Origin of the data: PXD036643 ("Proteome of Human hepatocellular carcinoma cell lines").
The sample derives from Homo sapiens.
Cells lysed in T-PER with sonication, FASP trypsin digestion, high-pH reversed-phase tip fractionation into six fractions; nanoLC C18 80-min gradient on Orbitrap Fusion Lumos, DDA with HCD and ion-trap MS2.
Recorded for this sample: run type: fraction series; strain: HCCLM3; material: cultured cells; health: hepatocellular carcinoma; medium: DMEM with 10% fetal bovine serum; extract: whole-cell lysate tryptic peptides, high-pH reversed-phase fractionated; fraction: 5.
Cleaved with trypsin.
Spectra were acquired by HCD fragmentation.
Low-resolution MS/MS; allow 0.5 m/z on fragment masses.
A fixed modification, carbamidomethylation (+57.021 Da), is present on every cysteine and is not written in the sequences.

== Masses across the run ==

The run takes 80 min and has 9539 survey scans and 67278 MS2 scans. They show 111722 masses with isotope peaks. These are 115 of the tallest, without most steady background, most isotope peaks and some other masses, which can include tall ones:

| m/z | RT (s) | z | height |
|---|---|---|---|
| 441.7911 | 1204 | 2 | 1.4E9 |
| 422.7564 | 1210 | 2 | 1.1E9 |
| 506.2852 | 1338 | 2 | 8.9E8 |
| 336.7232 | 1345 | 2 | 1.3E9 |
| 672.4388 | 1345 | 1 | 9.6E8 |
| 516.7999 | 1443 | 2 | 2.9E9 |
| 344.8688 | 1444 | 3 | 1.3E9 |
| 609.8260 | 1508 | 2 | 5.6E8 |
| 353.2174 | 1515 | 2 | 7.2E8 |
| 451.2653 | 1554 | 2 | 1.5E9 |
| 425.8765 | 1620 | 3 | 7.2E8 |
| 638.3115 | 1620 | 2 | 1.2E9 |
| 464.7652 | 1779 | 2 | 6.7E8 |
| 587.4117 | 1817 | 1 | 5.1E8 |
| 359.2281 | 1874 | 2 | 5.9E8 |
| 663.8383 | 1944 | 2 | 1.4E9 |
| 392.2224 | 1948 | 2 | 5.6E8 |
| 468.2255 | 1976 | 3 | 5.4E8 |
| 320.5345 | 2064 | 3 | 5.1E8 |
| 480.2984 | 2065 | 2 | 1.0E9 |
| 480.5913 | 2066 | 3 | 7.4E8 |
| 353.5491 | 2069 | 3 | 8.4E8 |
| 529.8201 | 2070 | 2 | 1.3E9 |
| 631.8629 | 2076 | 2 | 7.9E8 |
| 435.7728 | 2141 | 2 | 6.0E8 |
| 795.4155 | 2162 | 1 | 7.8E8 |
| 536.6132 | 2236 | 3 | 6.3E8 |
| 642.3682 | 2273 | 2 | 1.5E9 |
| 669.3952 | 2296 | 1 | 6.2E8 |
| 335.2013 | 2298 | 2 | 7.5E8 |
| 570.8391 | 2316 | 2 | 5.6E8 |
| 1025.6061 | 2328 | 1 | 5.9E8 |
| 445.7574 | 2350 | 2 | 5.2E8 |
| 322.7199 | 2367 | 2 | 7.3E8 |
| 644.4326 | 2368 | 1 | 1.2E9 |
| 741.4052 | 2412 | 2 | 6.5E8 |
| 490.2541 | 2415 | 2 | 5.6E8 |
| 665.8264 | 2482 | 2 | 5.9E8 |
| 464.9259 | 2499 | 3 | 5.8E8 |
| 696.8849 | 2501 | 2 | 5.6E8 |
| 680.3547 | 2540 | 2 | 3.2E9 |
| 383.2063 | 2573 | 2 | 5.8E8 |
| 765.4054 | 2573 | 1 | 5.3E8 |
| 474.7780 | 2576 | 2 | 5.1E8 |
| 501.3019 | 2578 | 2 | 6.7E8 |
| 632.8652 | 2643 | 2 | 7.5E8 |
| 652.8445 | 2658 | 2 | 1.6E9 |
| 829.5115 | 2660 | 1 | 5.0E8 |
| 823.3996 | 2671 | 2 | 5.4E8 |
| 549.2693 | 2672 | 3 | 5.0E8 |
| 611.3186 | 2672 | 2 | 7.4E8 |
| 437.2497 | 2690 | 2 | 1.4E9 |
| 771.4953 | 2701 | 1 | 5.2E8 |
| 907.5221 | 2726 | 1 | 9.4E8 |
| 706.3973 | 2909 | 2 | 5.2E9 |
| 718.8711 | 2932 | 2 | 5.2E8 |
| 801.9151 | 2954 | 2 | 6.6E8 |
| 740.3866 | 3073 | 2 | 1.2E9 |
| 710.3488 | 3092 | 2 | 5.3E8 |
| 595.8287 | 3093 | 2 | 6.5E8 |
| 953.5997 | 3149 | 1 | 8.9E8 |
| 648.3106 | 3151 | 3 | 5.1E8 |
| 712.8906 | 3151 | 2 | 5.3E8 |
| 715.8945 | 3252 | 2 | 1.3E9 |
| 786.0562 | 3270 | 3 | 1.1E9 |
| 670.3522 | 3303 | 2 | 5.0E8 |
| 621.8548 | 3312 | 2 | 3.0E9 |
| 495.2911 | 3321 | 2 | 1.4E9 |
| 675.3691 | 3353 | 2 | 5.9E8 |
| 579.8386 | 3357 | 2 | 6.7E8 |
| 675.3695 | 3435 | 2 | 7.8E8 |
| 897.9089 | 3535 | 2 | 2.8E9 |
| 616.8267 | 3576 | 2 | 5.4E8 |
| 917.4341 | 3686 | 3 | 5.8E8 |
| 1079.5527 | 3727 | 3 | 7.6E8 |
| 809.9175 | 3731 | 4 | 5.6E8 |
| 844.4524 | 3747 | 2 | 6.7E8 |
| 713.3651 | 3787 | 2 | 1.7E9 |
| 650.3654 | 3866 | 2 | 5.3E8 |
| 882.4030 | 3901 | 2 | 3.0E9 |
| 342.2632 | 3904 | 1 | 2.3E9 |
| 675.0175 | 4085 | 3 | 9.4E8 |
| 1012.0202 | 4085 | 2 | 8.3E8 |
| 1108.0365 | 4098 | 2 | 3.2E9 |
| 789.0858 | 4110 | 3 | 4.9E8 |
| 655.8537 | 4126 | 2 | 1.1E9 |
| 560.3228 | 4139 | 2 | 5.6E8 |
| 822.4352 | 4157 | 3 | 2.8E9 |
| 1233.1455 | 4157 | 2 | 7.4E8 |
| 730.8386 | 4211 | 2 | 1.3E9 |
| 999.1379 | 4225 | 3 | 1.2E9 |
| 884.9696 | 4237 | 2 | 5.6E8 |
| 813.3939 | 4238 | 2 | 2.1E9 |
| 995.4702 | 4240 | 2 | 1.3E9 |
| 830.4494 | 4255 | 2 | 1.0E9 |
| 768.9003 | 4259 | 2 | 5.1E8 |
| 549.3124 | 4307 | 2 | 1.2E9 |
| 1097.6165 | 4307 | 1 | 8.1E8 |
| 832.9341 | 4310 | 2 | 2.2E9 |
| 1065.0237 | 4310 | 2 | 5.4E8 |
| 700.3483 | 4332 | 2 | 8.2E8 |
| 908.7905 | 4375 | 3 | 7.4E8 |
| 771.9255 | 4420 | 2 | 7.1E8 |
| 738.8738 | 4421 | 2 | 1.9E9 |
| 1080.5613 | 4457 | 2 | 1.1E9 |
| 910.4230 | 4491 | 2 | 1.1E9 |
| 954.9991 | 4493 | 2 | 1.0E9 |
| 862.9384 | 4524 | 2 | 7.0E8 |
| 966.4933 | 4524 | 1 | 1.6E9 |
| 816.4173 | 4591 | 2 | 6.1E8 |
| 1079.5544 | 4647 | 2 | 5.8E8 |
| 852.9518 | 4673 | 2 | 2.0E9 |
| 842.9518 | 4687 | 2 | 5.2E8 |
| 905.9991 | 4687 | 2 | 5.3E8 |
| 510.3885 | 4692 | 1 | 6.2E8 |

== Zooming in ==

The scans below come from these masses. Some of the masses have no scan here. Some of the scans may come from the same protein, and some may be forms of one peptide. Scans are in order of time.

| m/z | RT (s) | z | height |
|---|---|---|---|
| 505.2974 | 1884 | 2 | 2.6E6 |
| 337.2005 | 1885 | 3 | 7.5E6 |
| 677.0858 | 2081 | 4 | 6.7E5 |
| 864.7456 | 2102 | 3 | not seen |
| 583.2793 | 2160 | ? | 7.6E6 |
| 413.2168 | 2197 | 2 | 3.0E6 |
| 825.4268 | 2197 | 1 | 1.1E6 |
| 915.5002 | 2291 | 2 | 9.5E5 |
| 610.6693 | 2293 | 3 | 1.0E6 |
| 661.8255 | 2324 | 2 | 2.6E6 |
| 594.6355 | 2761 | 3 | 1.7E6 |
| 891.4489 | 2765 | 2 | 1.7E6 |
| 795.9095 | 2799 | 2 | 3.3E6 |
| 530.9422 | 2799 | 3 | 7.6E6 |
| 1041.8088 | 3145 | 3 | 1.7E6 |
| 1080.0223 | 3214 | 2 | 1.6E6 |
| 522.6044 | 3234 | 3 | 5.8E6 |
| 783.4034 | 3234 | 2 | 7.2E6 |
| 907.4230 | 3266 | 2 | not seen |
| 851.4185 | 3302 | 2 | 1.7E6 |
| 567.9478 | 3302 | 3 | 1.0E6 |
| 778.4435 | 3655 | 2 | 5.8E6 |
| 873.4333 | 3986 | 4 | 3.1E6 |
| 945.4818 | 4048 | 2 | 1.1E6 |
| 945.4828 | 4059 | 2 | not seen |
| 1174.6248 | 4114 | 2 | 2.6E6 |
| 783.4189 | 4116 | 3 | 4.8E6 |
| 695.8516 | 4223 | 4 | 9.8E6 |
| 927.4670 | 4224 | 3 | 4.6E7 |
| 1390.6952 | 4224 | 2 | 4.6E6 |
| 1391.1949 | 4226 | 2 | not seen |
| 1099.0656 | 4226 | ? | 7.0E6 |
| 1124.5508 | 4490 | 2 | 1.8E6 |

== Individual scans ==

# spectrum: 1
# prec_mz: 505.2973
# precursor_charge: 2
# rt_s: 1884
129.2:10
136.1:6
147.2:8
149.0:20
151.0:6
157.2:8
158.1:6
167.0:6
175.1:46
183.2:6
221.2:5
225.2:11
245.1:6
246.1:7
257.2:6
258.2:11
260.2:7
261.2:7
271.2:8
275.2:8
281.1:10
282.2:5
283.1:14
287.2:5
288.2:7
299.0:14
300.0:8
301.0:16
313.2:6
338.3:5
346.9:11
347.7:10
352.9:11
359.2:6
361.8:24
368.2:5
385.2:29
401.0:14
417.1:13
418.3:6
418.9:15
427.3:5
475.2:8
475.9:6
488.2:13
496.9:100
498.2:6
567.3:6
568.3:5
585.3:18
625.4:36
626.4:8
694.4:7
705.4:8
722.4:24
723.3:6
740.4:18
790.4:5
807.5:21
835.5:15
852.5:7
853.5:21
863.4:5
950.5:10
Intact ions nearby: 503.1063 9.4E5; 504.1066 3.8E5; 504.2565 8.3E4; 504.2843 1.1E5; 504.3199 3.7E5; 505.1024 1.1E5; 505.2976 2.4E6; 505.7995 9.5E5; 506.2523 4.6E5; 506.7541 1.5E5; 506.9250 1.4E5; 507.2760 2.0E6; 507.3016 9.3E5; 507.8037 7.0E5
Peptide: RLDLSHLR
Reliability: almost certain, 99%
Ion assignments: 129.2 (a1) | 157.2 (y1-H2O) | 175.1 (y1) | 271.2 (y2-NH3) | 288.2 (y2) | 313.2 (y5++) | 361.8 (b6++ or y6-H2O++) | 368.2 (b3-NH3) | 385.2 (b3) | 427.3 (y7++) | 498.2 (b4) | 567.3 (b5-H2O) | 585.3 (b5) | 625.4 (y5) | 626.4 (y5 isotope) | 694.4 (a6) | 705.4 (b6-NH3) | 722.4 (b6) | 740.4 (y6) | 807.5 (a7) | 835.5 (b7) | 853.5 (y7)

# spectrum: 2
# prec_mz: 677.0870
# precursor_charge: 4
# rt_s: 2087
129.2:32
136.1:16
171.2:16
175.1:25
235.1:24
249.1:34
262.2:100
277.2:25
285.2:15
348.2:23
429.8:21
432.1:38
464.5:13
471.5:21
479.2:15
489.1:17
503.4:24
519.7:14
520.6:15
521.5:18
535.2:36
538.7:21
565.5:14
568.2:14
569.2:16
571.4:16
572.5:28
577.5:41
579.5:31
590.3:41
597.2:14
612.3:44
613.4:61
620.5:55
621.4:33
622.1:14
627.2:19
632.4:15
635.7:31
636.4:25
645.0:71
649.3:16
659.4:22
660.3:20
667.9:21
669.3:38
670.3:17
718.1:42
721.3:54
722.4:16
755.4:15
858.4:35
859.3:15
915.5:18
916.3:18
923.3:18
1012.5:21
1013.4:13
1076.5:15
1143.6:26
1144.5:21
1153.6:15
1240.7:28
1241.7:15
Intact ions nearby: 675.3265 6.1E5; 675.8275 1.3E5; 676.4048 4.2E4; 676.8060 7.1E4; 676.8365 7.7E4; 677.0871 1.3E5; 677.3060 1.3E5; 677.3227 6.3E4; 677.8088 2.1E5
Peptide: KTVTIENHPHLPPPPMCSVHPCR selected as M+1
Reliability: almost certain, 99%
Ion assignments: 175.1 (y1) | 285.2 (y4++) | 432.1 (y3) | 479.2 (y12+++) | 489.1 (b13+++) | 521.5 (b14+++) | 569.2 (y4) | 572.5 (y9++) | 579.5 (b10++) | 635.7 (b11++) | 669.3 (y11++) | 718.1 (y12++) | 721.3 (y18+++) | 755.4 (y6) | 915.5 (y7) | 1143.6 (y9) | 1144.5 (y9 isotope) | 1240.7 (y10) | 1241.7 (y10 isotope)

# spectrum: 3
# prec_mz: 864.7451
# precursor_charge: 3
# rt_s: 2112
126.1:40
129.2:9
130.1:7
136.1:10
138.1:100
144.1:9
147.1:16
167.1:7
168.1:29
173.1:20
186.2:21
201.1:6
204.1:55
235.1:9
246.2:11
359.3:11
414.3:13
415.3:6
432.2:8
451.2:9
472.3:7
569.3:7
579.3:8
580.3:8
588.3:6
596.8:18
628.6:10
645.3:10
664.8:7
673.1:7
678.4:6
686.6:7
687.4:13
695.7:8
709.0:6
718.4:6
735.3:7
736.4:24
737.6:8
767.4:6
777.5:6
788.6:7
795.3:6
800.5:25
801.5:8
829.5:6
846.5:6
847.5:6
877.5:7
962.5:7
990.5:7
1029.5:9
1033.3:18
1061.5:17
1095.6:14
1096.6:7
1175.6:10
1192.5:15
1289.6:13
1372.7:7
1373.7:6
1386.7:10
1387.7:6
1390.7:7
Peptide: TVTIENHPHLPPPPM(ox)CSVHPCR
Reliability: highly likely, 90%
Ion assignments: 168.1 (y2++) | 173.1 (a2) | 201.1 (b2) | 414.3 (y3-H2O or b11+++) | 432.2 (y3) | 569.3 (y4) | 628.6 (y10++) | 767.4 (a7) | 777.5 (b7-H2O) | 795.3 (b7) | 1029.5 (b9)

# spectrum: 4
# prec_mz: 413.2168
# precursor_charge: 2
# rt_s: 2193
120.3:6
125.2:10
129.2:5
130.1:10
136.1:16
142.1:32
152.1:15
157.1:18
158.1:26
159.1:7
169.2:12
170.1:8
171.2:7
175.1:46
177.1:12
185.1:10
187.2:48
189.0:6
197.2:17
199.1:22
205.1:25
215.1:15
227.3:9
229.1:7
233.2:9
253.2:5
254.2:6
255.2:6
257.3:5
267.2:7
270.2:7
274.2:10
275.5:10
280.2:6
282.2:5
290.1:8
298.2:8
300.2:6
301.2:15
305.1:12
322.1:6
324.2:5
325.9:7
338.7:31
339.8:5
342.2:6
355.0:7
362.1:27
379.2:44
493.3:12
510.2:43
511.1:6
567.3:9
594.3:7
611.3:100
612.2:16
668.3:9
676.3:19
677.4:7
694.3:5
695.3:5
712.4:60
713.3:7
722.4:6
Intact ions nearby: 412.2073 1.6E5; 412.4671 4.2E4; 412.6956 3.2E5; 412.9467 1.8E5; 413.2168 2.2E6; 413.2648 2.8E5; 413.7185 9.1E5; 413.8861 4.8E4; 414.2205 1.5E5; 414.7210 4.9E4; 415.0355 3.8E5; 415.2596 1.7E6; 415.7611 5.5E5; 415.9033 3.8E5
Peptide: LTTMGFR
Reliability: almost certain, 99%
Ion assignments: 157.1 (y1-H2O) | 158.1 (y1-NH3) | 175.1 (y1) | 187.2 (a2) | 197.2 (b2-H2O) | 215.1 (b2) | 298.2 (b3-H2O) | 305.1 (y2-NH3) | 322.1 (y2) | 379.2 (y3) | 493.3 (y4-NH3) | 510.2 (y4) | 511.1 (y4 isotope) | 594.3 (y5-NH3) | 611.3 (y5) | 612.2 (y5 isotope) | 694.3 (y6-H2O) | 712.4 (y6) | 713.3 (y6 isotope)

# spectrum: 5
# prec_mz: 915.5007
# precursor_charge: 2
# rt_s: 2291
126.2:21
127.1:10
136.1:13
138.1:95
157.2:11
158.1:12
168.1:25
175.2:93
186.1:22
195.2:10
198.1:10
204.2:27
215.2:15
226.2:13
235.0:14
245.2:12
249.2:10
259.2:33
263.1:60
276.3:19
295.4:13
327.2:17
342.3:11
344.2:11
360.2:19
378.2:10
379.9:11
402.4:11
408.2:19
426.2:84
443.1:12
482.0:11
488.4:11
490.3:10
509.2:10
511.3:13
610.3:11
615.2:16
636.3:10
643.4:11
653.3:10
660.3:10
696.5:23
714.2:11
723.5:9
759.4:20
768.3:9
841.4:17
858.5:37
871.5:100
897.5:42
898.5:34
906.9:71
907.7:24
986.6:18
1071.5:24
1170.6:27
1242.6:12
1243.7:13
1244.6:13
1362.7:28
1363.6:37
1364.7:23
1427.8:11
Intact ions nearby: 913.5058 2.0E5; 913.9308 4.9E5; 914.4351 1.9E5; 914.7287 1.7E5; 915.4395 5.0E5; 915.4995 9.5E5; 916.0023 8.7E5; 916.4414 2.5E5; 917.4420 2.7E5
Peptide: RFVQEVVQSQQVAVGR
Reliability: highly likely, 90%
Ion assignments: 158.1 (y1-NH3) | 175.2 (y1) | 215.2 (y2-NH3) | 276.3 (a2) | 402.4 (y4) | 643.4 (b5-NH3) | 660.3 (b5) | 759.4 (b6) | 841.4 (b7-NH3) | 858.5 (b7) | 986.6 (b8) | 1071.5 (y10) | 1170.6 (y11) | 1427.8 (y13)

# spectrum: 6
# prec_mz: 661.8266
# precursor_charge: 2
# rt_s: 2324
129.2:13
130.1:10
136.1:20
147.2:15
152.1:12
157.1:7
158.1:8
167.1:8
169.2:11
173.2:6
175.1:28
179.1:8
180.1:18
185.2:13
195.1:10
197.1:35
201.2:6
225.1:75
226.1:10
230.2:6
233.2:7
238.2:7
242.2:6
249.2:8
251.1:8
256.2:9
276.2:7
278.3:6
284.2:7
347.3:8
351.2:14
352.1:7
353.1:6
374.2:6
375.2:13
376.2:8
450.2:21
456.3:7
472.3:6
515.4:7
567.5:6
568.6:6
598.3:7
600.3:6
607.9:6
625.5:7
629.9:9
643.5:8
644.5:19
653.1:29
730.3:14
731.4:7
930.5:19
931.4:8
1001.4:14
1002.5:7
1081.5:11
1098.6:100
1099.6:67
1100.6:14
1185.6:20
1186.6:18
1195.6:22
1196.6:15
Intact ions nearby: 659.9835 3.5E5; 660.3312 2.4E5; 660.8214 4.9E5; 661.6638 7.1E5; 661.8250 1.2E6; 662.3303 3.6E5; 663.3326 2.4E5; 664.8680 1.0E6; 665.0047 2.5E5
Peptide: HSPASLSFASYR
Reliability: almost certain, 99%
Ion assignments: 136.1 (Y immonium) | 157.1 (y1-H2O) | 158.1 (y1-NH3) | 175.1 (y1) | 197.1 (a2) | 225.1 (b2) | 375.2 (b4-H2O) | 643.5 (y5) | 653.1 (precursor-H2O++) | 730.3 (y6) | 731.4 (y6 isotope) | 930.5 (y8) | 931.4 (y8 isotope) | 1001.4 (y9) | 1002.5 (y9 isotope) | 1081.5 (y10-NH3) | 1098.6 (y10) | 1099.6 (y10 isotope) | 1185.6 (y11) | 1186.6 (y11 isotope)

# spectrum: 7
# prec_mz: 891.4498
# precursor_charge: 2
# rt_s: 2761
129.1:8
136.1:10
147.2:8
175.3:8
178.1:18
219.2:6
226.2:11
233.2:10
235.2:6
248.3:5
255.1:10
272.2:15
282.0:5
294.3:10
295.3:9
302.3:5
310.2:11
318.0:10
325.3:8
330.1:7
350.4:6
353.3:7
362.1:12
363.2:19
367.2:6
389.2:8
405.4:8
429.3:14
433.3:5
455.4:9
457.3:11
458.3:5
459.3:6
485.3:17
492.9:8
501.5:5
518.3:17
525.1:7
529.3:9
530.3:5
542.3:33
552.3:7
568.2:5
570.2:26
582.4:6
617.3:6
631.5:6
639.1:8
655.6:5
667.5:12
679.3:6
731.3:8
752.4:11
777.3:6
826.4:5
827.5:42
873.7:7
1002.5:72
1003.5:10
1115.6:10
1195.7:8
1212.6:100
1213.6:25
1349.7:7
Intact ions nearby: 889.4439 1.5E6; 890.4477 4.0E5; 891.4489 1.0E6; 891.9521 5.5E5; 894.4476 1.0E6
Peptide: IFGDHPIPQYEVNPR
Reliability: almost certain, 99%
Ion assignments: 136.1 (Y immonium) | 175.3 (y1) | 233.2 (a2) | 255.1 (y2-NH3) | 272.2 (y2) | 318.0 (b3) | 433.3 (b4) | 485.3 (y4) | 492.9 (y8-H2O++) | 542.3 (a5) | 552.3 (b5-H2O) | 570.2 (b5) | 667.5 (b6) | 752.4 (a7 or y13-H2O++) | 777.3 (y6) | 1002.5 (y8) | 1003.5 (y8 isotope) | 1115.6 (y9) | 1195.7 (y10-NH3) | 1212.6 (y10) | 1213.6 (y10 isotope) | 1349.7 (y11)

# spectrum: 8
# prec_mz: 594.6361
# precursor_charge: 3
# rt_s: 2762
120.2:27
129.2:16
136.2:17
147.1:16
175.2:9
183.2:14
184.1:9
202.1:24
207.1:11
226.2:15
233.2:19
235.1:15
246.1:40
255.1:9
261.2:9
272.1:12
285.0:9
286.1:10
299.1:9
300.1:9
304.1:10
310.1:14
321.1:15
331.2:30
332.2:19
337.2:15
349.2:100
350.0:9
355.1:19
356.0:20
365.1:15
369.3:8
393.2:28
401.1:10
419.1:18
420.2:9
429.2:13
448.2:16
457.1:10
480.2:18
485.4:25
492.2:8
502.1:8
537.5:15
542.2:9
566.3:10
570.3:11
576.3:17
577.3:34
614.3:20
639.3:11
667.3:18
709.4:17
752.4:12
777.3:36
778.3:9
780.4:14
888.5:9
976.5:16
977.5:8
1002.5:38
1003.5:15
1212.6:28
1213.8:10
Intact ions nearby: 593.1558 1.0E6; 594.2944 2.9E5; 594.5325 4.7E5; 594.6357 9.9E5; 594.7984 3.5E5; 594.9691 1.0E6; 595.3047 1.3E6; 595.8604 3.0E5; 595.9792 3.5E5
The same neutral mass as scan 7, in a different charge state and at about the same time. The peaks in common include that scan's b5, b6, y1, y2, y4, y6, y8 and y10.
Peptide: IFGDHPIPQYEVNPR
Reliability: almost certain, 99%
Ion assignments: 120.2 (F immonium) | 136.2 (Y immonium) | 175.2 (y1) | 233.2 (a2) | 255.1 (y2-NH3) | 261.2 (b2) | 272.1 (y2) | 300.1 (b3-H2O) | 485.4 (y4) | 570.3 (b5) | 614.3 (y5) | 639.3 (a6) | 667.3 (b6) | 777.3 (y6) | 778.3 (y6 isotope) | 780.4 (b7) | 888.5 (y7-NH3) | 1002.5 (y8) | 1003.5 (y8 isotope) | 1212.6 (y10) | 1213.8 (y10 isotope)

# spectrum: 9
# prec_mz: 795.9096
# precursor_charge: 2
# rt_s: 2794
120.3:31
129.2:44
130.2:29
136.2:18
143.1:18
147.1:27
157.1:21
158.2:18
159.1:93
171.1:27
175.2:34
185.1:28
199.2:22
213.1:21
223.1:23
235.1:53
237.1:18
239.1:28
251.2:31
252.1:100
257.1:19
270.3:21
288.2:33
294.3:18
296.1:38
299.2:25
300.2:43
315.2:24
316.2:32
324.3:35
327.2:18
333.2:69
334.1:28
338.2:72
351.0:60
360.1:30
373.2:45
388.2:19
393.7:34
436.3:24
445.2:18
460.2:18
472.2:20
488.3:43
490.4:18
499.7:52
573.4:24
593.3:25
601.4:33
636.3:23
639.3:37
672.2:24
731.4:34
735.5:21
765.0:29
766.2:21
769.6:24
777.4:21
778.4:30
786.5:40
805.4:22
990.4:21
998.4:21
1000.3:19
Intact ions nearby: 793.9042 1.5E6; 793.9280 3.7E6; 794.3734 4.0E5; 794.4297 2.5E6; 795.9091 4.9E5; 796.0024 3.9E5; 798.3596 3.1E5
Peptide: NHVHIANPDFIWK
Reliability: almost certain, 99%
Ion assignments: 120.3 (F immonium) | 129.2 (y1-H2O) | 147.1 (y1) | 159.1 (W immonium) | 235.1 (b2-NH3) | 252.1 (b2) | 315.2 (y2-H2O) | 333.2 (y2) | 460.2 (a4 or y7++) | 488.3 (b4) | 573.4 (a5) | 593.3 (y4) | 601.4 (b5) | 786.5 (b7) | 805.4 (y6) | 990.4 (y8) | 998.4 (b9)

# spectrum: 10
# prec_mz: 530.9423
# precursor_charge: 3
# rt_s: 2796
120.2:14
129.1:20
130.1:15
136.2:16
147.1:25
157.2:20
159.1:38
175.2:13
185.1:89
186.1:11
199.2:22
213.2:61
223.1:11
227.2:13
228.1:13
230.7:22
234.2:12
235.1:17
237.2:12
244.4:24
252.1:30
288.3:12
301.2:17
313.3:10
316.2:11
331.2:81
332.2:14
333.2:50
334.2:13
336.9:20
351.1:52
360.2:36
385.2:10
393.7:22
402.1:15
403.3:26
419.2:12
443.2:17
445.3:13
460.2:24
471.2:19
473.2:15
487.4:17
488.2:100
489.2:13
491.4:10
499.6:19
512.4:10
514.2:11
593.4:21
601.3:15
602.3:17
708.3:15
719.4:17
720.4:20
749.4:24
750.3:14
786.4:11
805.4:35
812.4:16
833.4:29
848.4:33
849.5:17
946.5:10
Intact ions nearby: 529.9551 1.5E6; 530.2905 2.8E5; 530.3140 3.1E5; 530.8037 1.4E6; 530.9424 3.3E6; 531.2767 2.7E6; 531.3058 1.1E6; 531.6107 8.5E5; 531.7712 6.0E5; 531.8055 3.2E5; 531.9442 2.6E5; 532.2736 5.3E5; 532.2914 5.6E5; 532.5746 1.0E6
The same neutral mass as scan 9, in a different charge state and at about the same time. Shared peaks include scan 9's b2, b4, b5, b7, y1, y2, y4 and y6.
Peptide: NHVHIANPDFIWK
Reliability: almost certain, 99%
Ion assignments: 147.1 (y1) | 159.1 (W immonium) | 235.1 (b2-NH3) | 252.1 (b2) | 301.2 (b5++) | 316.2 (y2-NH3) | 333.2 (y2) | 336.9 (b6++) | 351.1 (b3) | 393.7 (b7++) | 403.3 (y6++) | 460.2 (y7++ or a4) | 471.2 (b4-NH3) | 488.2 (b4) | 489.2 (b4 isotope) | 593.4 (y4) | 601.3 (b5) | 708.3 (y5) | 786.4 (b7) | 805.4 (y6)

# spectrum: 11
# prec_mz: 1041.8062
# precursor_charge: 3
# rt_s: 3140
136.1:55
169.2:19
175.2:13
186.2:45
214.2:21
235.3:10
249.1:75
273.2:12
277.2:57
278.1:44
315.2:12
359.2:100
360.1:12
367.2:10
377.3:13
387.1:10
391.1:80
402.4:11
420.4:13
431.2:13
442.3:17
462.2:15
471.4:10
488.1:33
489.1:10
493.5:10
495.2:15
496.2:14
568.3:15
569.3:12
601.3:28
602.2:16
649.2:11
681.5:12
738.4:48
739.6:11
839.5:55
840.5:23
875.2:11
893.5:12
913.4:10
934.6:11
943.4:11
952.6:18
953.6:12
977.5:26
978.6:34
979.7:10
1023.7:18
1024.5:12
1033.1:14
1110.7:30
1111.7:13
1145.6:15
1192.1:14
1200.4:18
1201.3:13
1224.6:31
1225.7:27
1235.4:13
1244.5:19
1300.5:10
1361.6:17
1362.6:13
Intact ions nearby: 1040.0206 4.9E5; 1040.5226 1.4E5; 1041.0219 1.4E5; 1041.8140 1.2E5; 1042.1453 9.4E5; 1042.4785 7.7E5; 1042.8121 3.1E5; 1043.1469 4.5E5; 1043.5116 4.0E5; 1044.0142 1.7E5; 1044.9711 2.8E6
Peptide: LYNVFSGQEEASYNCHNSAITHLEPSR
Reliability: almost certain, 99%
Ion assignments: 136.1 (Y immonium) | 175.2 (y1) | 249.1 (a2) | 277.2 (b2) | 359.2 (y3) | 360.1 (y3 isotope) | 391.1 (b3) | 420.4 (y7++) | 488.1 (y4) | 489.1 (y4 isotope) | 601.3 (y5) | 681.5 (y12++) | 738.4 (y6) | 839.5 (y7) | 840.5 (y7 isotope) | 934.6 (y8-H2O or y16-H2O++) | 943.4 (y16++) | 952.6 (y8) | 953.6 (y8 isotope) | 978.6 (y17++) | 1023.7 (y9) | 1024.5 (y9 isotope) | 1110.7 (y10) | 1111.7 (y10 isotope) | 1200.4 (y21++) | 1224.6 (y11) | 1225.7 (y11 isotope) | 1244.5 (y22++) | 1361.6 (y12) | 1362.6 (y12 isotope)

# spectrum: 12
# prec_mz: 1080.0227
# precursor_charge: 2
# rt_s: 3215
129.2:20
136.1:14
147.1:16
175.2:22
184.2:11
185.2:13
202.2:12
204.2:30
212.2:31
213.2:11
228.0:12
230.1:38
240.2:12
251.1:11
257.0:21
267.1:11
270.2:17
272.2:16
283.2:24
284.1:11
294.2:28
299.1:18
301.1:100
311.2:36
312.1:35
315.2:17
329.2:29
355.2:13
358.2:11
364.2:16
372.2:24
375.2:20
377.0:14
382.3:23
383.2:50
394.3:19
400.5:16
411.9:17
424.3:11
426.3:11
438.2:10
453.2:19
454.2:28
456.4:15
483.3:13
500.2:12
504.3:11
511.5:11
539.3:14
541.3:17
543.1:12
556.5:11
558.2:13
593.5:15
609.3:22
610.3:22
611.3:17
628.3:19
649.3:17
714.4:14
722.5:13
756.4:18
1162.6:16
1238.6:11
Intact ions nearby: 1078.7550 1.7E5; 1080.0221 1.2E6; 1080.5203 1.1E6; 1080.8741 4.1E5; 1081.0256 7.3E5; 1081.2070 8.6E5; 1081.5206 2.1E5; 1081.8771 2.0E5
Peptide: QTVAASSIYSMYTQQQAPGK
Reliability: almost certain, 99%
Ion assignments: 129.2 (y1-H2O) | 136.1 (Y immonium) | 147.1 (y1) | 202.2 (a2) | 204.2 (y2) | 212.2 (b2-H2O) | 230.1 (b2) | 283.2 (y3-H2O) | 301.1 (y3 or a3) | 311.2 (b3-H2O) | 329.2 (b3) | 355.2 (y4-NH3) | 372.2 (y4) | 382.3 (b4-H2O) | 383.2 (b4-NH3) | 453.2 (b5-H2O) | 454.2 (b5-NH3) | 483.3 (y5-NH3) | 500.2 (y5) | 541.3 (b6-NH3) | 558.2 (b6) | 610.3 (y6-H2O) | 628.3 (y6 or b7-NH3) | 756.4 (y7) | 1238.6 (y11)

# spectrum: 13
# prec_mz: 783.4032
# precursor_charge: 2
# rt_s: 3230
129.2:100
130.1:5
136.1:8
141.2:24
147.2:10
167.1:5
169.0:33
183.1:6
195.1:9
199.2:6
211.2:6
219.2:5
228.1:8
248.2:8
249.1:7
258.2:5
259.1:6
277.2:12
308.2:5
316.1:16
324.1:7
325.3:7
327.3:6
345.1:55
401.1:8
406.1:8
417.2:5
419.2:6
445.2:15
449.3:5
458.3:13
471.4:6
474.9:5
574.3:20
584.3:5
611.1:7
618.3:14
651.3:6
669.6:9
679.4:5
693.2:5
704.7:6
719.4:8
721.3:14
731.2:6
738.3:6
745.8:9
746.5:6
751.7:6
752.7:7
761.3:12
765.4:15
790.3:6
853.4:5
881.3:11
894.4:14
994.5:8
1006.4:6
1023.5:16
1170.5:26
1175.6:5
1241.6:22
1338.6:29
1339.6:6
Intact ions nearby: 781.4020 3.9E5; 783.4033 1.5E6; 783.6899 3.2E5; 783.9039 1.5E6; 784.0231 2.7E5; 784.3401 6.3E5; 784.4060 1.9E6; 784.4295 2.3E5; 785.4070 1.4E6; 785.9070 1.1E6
Peptide: VKPAFEEFCLPTK
Reliability: almost certain, 99%
Ion assignments: 129.2 (y1-H2O) | 147.2 (y1) | 211.2 (b2-NH3) | 228.1 (b2) | 248.2 (y2) | 308.2 (b3-NH3) | 345.1 (y3) | 401.1 (b7++) | 458.3 (y4) | 618.3 (y5) | 765.4 (y6) | 894.4 (y7) | 1006.4 (y8-NH3) | 1023.5 (y8) | 1170.5 (y9) | 1241.6 (y10) | 1338.6 (y11) | 1339.6 (y11 isotope)

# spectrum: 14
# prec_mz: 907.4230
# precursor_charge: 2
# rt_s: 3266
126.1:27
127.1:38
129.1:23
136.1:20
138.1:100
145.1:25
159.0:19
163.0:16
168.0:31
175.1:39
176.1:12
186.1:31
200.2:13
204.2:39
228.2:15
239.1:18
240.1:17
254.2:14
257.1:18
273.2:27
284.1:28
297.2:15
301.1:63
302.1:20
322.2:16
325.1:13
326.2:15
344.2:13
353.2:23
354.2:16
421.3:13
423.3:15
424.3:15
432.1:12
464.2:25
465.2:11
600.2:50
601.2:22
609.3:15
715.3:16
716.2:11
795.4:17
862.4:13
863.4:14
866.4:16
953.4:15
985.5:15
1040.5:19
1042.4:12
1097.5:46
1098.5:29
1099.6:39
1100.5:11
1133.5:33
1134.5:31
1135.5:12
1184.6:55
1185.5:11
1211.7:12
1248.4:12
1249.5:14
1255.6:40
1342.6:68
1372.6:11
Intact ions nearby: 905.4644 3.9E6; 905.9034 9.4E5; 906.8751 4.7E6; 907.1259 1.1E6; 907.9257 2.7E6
Peptide: TGQGQSASGSSAWSTVFR
Reliability: almost certain, 99%
Ion assignments: 175.1 (y1) | 322.2 (y2) | 326.2 (b4-H2O) | 344.2 (b4) | 421.3 (y3) | 609.3 (y5) | 795.4 (y6) | 866.4 (y7) | 953.4 (y8) | 1040.5 (y9) | 1097.5 (y10) | 1098.5 (y10 isotope) | 1184.6 (y11) | 1185.5 (y11 isotope) | 1255.6 (y12) | 1342.6 (y13)

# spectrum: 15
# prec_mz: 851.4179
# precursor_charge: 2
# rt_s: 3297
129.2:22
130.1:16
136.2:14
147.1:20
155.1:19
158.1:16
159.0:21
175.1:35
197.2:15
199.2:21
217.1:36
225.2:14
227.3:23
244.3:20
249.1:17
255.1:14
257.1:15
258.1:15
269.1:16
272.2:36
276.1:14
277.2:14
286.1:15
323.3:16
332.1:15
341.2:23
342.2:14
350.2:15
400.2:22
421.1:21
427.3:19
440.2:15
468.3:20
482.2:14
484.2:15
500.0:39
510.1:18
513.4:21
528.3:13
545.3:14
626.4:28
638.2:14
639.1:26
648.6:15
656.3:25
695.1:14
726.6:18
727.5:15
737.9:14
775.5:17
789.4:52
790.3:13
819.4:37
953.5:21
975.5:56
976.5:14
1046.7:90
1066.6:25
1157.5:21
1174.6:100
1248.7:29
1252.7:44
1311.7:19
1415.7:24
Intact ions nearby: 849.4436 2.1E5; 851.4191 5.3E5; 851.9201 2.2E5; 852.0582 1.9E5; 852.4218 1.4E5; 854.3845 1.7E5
Peptide: TDSSHQAWYLLQPR
Reliability: almost certain, 99%
Ion assignments: 136.2 (Y immonium) | 158.1 (y1-NH3) | 159.0 (W immonium) | 175.1 (y1) | 217.1 (b2) | 272.2 (y2) | 276.1 (a3) | 286.1 (b3-H2O) | 400.2 (y3) | 510.1 (b5-H2O) | 513.4 (y4) | 528.3 (b5) | 626.4 (y5) | 638.2 (b6-H2O) | 656.3 (b6) | 789.4 (y6) | 790.3 (y6 isotope) | 975.5 (y7) | 976.5 (y7 isotope) | 1046.7 (y8) | 1174.6 (y9) | 1311.7 (y10)

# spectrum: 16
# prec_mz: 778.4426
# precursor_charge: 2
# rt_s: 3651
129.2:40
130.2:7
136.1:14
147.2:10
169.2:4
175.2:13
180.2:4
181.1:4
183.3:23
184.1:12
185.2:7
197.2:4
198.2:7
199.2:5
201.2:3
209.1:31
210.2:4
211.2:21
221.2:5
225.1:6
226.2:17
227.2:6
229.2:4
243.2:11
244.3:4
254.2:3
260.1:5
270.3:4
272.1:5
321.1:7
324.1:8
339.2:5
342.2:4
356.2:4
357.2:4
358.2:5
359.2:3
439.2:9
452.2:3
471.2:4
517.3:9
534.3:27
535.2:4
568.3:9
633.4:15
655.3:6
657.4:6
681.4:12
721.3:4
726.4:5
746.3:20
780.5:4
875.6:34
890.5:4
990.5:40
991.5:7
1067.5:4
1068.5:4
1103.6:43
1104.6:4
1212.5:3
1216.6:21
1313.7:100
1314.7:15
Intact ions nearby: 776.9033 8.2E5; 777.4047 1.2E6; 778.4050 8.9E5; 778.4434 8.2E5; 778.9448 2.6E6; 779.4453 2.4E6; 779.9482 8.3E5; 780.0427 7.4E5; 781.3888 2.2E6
Peptide: NKPLLDEIVPVYR
Reliability: almost certain, 99%
Ion assignments: 136.1 (Y immonium) | 175.2 (y1) | 225.1 (b2-H2O) | 226.2 (b2-NH3) | 243.2 (b2) | 321.1 (y2-NH3) | 517.3 (y4-NH3) | 534.3 (y4) | 535.2 (y4 isotope) | 633.4 (y5) | 657.4 (y11++) | 681.4 (b6) | 746.3 (y6) | 875.6 (y7) | 990.5 (y8) | 991.5 (y8 isotope) | 1103.6 (y9) | 1104.6 (y9 isotope) | 1216.6 (y10) | 1313.7 (y11) | 1314.7 (y11 isotope)

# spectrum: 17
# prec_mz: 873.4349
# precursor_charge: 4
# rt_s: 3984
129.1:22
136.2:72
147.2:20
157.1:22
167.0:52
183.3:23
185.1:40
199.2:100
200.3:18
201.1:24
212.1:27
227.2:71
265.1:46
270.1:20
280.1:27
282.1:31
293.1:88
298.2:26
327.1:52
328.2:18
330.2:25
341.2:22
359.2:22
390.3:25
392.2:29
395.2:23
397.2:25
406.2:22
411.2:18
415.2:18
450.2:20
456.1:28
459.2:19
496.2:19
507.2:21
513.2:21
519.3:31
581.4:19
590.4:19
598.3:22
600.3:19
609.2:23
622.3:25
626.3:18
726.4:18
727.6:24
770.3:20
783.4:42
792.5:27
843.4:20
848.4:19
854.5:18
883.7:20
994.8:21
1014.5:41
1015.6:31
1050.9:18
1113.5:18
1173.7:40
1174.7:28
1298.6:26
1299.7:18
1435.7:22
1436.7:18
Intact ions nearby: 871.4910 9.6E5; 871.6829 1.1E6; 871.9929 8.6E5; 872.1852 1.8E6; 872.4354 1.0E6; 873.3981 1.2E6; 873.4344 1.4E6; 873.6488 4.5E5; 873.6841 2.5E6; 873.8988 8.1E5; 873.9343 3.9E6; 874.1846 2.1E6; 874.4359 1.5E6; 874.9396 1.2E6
Peptide: IIYEVDDPSLPNDEGITALHNAVCAGHTEIVK
Reliability: almost certain, 99%
Ion assignments: 129.1 (y1-H2O) | 136.2 (Y immonium) | 147.2 (y1) | 199.2 (a2) | 227.2 (b2) | 341.2 (y3-H2O) | 359.2 (y3) | 390.3 (b3) | 392.2 (y7++) | 519.3 (b4) | 590.4 (a5) | 600.3 (b5-H2O) | 726.4 (y6) | 783.4 (y7) | 848.4 (b7) | 854.5 (y8) | 1014.5 (y9) | 1015.6 (y9 isotope) | 1113.5 (y10) | 1173.7 (y22++) | 1298.6 (y12) | 1299.7 (y12 isotope) | 1435.7 (y13) | 1436.7 (y13 isotope)

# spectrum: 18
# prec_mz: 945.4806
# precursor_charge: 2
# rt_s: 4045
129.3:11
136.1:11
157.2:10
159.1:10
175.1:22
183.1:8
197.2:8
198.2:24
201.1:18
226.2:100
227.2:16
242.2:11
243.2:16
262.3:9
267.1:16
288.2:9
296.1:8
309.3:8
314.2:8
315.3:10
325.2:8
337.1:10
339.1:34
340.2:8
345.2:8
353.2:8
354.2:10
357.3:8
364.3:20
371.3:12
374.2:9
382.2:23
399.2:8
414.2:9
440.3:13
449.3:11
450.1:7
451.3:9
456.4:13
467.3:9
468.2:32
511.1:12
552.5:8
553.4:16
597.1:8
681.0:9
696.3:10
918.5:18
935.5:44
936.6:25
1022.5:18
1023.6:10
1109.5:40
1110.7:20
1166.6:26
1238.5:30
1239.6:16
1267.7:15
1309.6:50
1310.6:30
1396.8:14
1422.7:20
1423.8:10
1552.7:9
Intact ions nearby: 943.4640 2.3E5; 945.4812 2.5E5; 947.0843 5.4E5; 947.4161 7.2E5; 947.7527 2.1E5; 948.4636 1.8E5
Peptide: PQLELAESSPAASFLSSR
Reliability: almost certain, 99%
Ion assignments: 157.2 (y1-H2O) | 175.1 (y1) | 198.2 (a2) | 226.2 (b2) | 339.1 (b3) | 440.3 (a4) | 451.3 (b4-NH3) | 468.2 (b4) | 696.3 (y6) | 918.5 (y9-NH3) | 935.5 (y9) | 1022.5 (y10) | 1023.6 (y10 isotope) | 1109.5 (y11) | 1110.7 (y11 isotope) | 1166.6 (a12) | 1238.5 (y12) | 1239.6 (y12 isotope) | 1309.6 (y13) | 1310.6 (y13 isotope) | 1422.7 (y14) | 1423.8 (y14 isotope)

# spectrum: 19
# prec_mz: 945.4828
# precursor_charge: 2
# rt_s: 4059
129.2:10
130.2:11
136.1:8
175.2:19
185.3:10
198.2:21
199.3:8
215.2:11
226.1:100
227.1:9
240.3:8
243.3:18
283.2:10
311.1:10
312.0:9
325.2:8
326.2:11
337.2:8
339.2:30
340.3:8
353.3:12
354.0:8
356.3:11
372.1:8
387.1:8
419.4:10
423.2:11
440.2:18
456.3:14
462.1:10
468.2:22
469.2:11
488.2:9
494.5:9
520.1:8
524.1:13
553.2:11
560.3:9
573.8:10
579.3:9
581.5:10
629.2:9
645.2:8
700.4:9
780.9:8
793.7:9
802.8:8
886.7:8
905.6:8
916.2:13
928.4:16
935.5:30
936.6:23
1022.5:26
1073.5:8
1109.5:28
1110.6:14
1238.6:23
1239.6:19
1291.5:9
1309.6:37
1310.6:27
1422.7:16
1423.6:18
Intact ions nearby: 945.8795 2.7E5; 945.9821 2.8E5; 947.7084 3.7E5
Same precursor as scan 18 and at about the same time. The peaks in common include that scan's b4, y1, y9, y10, y11, y12, y13 and y14.
Peptide: PQLELAESSPAASFLSSR
Reliability: almost certain, 99%
Ion assignments: 175.2 (y1) | 198.2 (a2) | 226.1 (b2) | 311.1 (a3) | 339.2 (b3) | 440.2 (a4) | 462.1 (y4) | 468.2 (b4) | 581.5 (b5) | 935.5 (y9) | 1022.5 (y10) | 1109.5 (y11) | 1110.6 (y11 isotope) | 1238.6 (y12) | 1239.6 (y12 isotope) | 1309.6 (y13) | 1310.6 (y13 isotope) | 1422.7 (y14) | 1423.6 (y14 isotope)

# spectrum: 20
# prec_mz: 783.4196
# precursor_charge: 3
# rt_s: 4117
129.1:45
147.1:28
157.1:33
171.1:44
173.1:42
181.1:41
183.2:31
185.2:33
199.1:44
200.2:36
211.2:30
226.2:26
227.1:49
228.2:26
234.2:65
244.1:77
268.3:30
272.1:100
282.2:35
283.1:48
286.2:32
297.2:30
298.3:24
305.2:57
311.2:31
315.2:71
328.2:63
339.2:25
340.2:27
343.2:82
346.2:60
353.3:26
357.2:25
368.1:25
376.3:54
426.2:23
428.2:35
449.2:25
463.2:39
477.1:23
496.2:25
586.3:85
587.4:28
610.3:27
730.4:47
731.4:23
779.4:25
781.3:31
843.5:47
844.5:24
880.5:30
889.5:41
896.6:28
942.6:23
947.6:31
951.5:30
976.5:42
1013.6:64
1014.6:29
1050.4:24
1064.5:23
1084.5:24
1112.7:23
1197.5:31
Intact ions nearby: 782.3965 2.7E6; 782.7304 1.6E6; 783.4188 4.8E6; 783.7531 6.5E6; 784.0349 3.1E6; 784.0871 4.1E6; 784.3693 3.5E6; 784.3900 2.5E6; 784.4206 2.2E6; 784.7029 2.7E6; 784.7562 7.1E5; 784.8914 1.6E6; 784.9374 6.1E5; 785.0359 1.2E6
Peptide: N(deam)GVALTALDQDHVAVLGSPLAASK
Reliability: almost certain, 99%
Ion assignments: 129.1 (y1-H2O) | 147.1 (y1) | 173.1 (b2) | 234.2 (y2) | 244.1 (a3) | 272.1 (b3) | 305.2 (y3) | 343.2 (b4) | 376.3 (y4) | 586.3 (y6) | 587.4 (y6 isotope) | 730.4 (y8) | 731.4 (y8 isotope) | 843.5 (y9) | 844.5 (y9 isotope) | 896.6 (y18++) | 942.6 (y10) | 1013.6 (y11) | 1014.6 (y11 isotope) | 1112.7 (y12)

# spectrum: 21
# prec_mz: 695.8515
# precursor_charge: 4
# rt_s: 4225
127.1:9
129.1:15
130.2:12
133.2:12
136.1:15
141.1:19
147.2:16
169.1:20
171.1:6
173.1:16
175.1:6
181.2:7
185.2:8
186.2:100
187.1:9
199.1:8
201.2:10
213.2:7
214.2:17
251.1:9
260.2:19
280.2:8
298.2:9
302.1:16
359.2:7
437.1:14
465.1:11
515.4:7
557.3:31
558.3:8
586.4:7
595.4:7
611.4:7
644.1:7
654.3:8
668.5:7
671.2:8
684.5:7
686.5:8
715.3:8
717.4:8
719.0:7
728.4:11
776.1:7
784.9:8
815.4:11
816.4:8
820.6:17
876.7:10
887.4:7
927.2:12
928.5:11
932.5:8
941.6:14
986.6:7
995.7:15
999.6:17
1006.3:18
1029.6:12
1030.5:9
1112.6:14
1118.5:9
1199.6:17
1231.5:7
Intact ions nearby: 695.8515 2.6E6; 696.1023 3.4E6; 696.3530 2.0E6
Peptide: NVADDYIHTAACLHSLALEEPTVIK
Reliability: almost certain, 99%
Ion assignments: 129.1 (y1-H2O) | 136.1 (Y immonium) | 147.2 (y1) | 186.2 (a2) | 214.2 (b2) | 260.2 (y2) | 359.2 (y3) | 557.3 (y5) | 558.3 (y5 isotope) | 586.4 (b11++) | 668.5 (y6-H2O) | 686.5 (y6) | 815.4 (y7) | 876.7 (y16++) | 927.2 (y17++ or b17++) | 928.5 (y8) | 986.6 (y18-H2O++) | 995.7 (y18++) | 999.6 (y9) | 1029.6 (b9) | 1030.5 (b9 isotope) | 1112.6 (y10) | 1199.6 (y11)

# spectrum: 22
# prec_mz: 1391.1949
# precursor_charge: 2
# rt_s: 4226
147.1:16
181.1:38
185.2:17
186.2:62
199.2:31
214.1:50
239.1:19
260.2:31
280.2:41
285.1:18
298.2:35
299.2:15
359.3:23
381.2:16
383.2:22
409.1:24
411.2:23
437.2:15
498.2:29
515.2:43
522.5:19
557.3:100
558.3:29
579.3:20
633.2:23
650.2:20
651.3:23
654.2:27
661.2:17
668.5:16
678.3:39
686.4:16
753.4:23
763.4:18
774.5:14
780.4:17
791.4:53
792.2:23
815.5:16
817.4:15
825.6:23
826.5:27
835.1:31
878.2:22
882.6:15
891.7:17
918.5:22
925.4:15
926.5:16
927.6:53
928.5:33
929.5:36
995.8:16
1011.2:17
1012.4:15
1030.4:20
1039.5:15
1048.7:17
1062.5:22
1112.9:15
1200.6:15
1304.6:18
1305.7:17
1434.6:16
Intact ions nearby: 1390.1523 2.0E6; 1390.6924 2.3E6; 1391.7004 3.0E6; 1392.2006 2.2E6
Peptide: NVADDYIHTAACLHSLALEEPTVIK selected as M+1
Reliability: almost certain, 99%
Ion assignments: 147.1 (y1) | 186.2 (a2) | 214.1 (b2) | 260.2 (y2) | 285.1 (b3) | 359.3 (y3) | 383.2 (b4-NH3) | 498.2 (b5-NH3) | 515.2 (b5) | 557.3 (y5) | 558.3 (y5 isotope) | 650.2 (a6) | 661.2 (b6-NH3) | 678.3 (b6) | 686.4 (y6) | 763.4 (a7) | 774.5 (b7-NH3) | 791.4 (b7) | 815.5 (y7) | 835.1 (b15++) | 891.7 (b16++) | 995.8 (y18++)

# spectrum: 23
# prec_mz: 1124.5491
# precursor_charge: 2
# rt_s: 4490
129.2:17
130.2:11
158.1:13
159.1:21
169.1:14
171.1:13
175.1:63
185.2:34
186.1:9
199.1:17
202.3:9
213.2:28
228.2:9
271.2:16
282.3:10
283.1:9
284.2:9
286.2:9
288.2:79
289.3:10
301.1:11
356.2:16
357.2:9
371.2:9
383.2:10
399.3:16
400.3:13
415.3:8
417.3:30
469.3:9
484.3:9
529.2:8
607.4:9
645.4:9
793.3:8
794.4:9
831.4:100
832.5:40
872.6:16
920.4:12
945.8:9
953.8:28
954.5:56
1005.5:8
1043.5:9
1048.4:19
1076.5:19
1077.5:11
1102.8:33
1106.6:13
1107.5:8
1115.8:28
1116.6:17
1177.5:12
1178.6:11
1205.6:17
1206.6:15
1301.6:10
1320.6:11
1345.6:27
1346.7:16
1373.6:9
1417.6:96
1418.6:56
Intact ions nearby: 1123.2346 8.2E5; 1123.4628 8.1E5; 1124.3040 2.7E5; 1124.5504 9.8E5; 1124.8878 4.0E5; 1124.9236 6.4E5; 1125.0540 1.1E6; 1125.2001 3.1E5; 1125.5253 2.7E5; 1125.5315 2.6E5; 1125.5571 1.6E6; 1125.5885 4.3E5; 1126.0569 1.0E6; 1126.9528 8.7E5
Peptide: LVEGLQGQTWAPDWVEELR and a sodium ion in place of a proton (+21.982 Da), position not fixed by the fragments
Reliability: about even, 40%
Ion assignments: 158.1 (y1-NH3) | 159.1 (W immonium) | 175.1 (y1) | 185.2 (a2) | 213.2 (b2) | 271.2 (y2-NH3) | 288.2 (y2) | 399.3 (y3-H2O) | 417.3 (y3) | 529.2 (y4-NH3) | 645.4 (y5 or b6-NH3) | 831.4 (y6) | 832.5 (y6 isotope) | 1043.5 (y8) | 1106.6 (a10) | 1115.8 (precursor-H2O++) | 1205.6 (b11) | 1206.6 (b11 isotope) | 1417.6 (b13) | 1418.6 (b13 isotope)

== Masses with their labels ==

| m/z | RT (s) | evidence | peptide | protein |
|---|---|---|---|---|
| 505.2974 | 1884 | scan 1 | RLDLSHLR | ARHGEF1 |
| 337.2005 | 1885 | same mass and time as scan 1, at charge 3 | RLDLSHLR | ARHGEF1 |
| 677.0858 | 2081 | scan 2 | KTVTIENHPHLPPPPMCSVHPCR selected as M+1 | ATG3 |
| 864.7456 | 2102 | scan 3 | TVTIENHPHLPPPPM(ox)CSVHPCR | ATG3 |
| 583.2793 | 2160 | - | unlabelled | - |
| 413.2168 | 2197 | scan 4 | LTTMGFR | SRI |
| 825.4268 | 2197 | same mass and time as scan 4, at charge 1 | LTTMGFR | SRI |
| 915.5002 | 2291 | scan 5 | RFVQEVVQSQQVAVGR | ARHGEF1 |
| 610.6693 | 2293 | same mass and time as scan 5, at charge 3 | RFVQEVVQSQQVAVGR | ARHGEF1 |
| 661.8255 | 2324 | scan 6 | HSPASLSFASYR | PARP4 |
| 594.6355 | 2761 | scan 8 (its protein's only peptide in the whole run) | IFGDHPIPQYEVNPR | HAUS1 (rests on one peptide) |
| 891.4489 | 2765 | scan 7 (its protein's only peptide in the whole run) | IFGDHPIPQYEVNPR | HAUS1 (rests on one peptide) |
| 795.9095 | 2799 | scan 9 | NHVHIANPDFIWK | PARP4 |
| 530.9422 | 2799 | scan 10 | NHVHIANPDFIWK | PARP4 |
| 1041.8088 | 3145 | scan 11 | LYNVFSGQEEASYNCHNSAITHLEPSR | DCAF1 |
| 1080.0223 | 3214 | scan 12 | QTVAASSIYSMYTQQQAPGK | TP53BP2 |
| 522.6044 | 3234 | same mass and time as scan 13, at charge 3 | VKPAFEEFCLPTK | UCK2 (or a close relative) |
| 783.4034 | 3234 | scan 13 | VKPAFEEFCLPTK | UCK2 (or a close relative) |
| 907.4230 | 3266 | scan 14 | TGQGQSASGSSAWSTVFR | SLC25A32 |
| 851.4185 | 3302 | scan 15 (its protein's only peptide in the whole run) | TDSSHQAWYLLQPR | RASA2 (rests on one peptide) |
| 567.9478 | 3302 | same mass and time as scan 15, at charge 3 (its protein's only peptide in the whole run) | TDSSHQAWYLLQPR | RASA2 (rests on one peptide) |
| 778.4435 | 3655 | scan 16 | NKPLLDEIVPVYR | ACBD3 |
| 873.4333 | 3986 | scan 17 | IIYEVDDPSLPNDEGITALHNAVCAGHTEIVK | TP53BP2 |
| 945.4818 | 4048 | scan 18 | PQLELAESSPAASFLSSR | DPH2 |
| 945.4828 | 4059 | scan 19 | PQLELAESSPAASFLSSR | DPH2 |
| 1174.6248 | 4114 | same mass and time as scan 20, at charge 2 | N(deam)GVALTALDQDHVAVLGSPLAASK | NOL11 |
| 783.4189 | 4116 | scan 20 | N(deam)GVALTALDQDHVAVLGSPLAASK | NOL11 |
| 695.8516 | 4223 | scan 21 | NVADDYIHTAACLHSLALEEPTVIK | SNX5 |
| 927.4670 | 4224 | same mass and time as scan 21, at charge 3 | NVADDYIHTAACLHSLALEEPTVIK | SNX5 |
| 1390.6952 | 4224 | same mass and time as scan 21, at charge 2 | NVADDYIHTAACLHSLALEEPTVIK | SNX5 |
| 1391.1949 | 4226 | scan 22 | NVADDYIHTAACLHSLALEEPTVIK selected as M+1 | SNX5 |
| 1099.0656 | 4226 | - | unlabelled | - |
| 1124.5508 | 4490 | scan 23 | LVEGLQGQTWAPDWVEELR + a sodium ion in place of a proton (+21.982 Da) (site open) (only a guess) | ILVBL, if the peptide is right |

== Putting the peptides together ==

- Scans 1 and 5: 2 peptides of Rho guanine nucleotide exchange factor 1 (ARHGEF1, Q92888). These scans cover residues 137-152 and 621-628 of its 912 residues.
- Scans 2 and 3: 2 peptides of Ubiquitin-like-conjugating enzyme ATG3 (ATG3, Q9NT62). These scans cover residues 243-265 of its 314 residues.
- Scans 6, 9 and 10: 2 peptides of Protein mono-ADP-ribosyltransferase PARP4 (PARP4, Q9UKK3). These scans cover residues 67-79 and 1334-1345 of its 1724 residues.
- Scans 12 and 17: 2 peptides of Apoptosis-stimulating of p53 protein 2 (TP53BP2, Q13625). These scans cover residues 602-621 and 945-976 of its 1128 residues.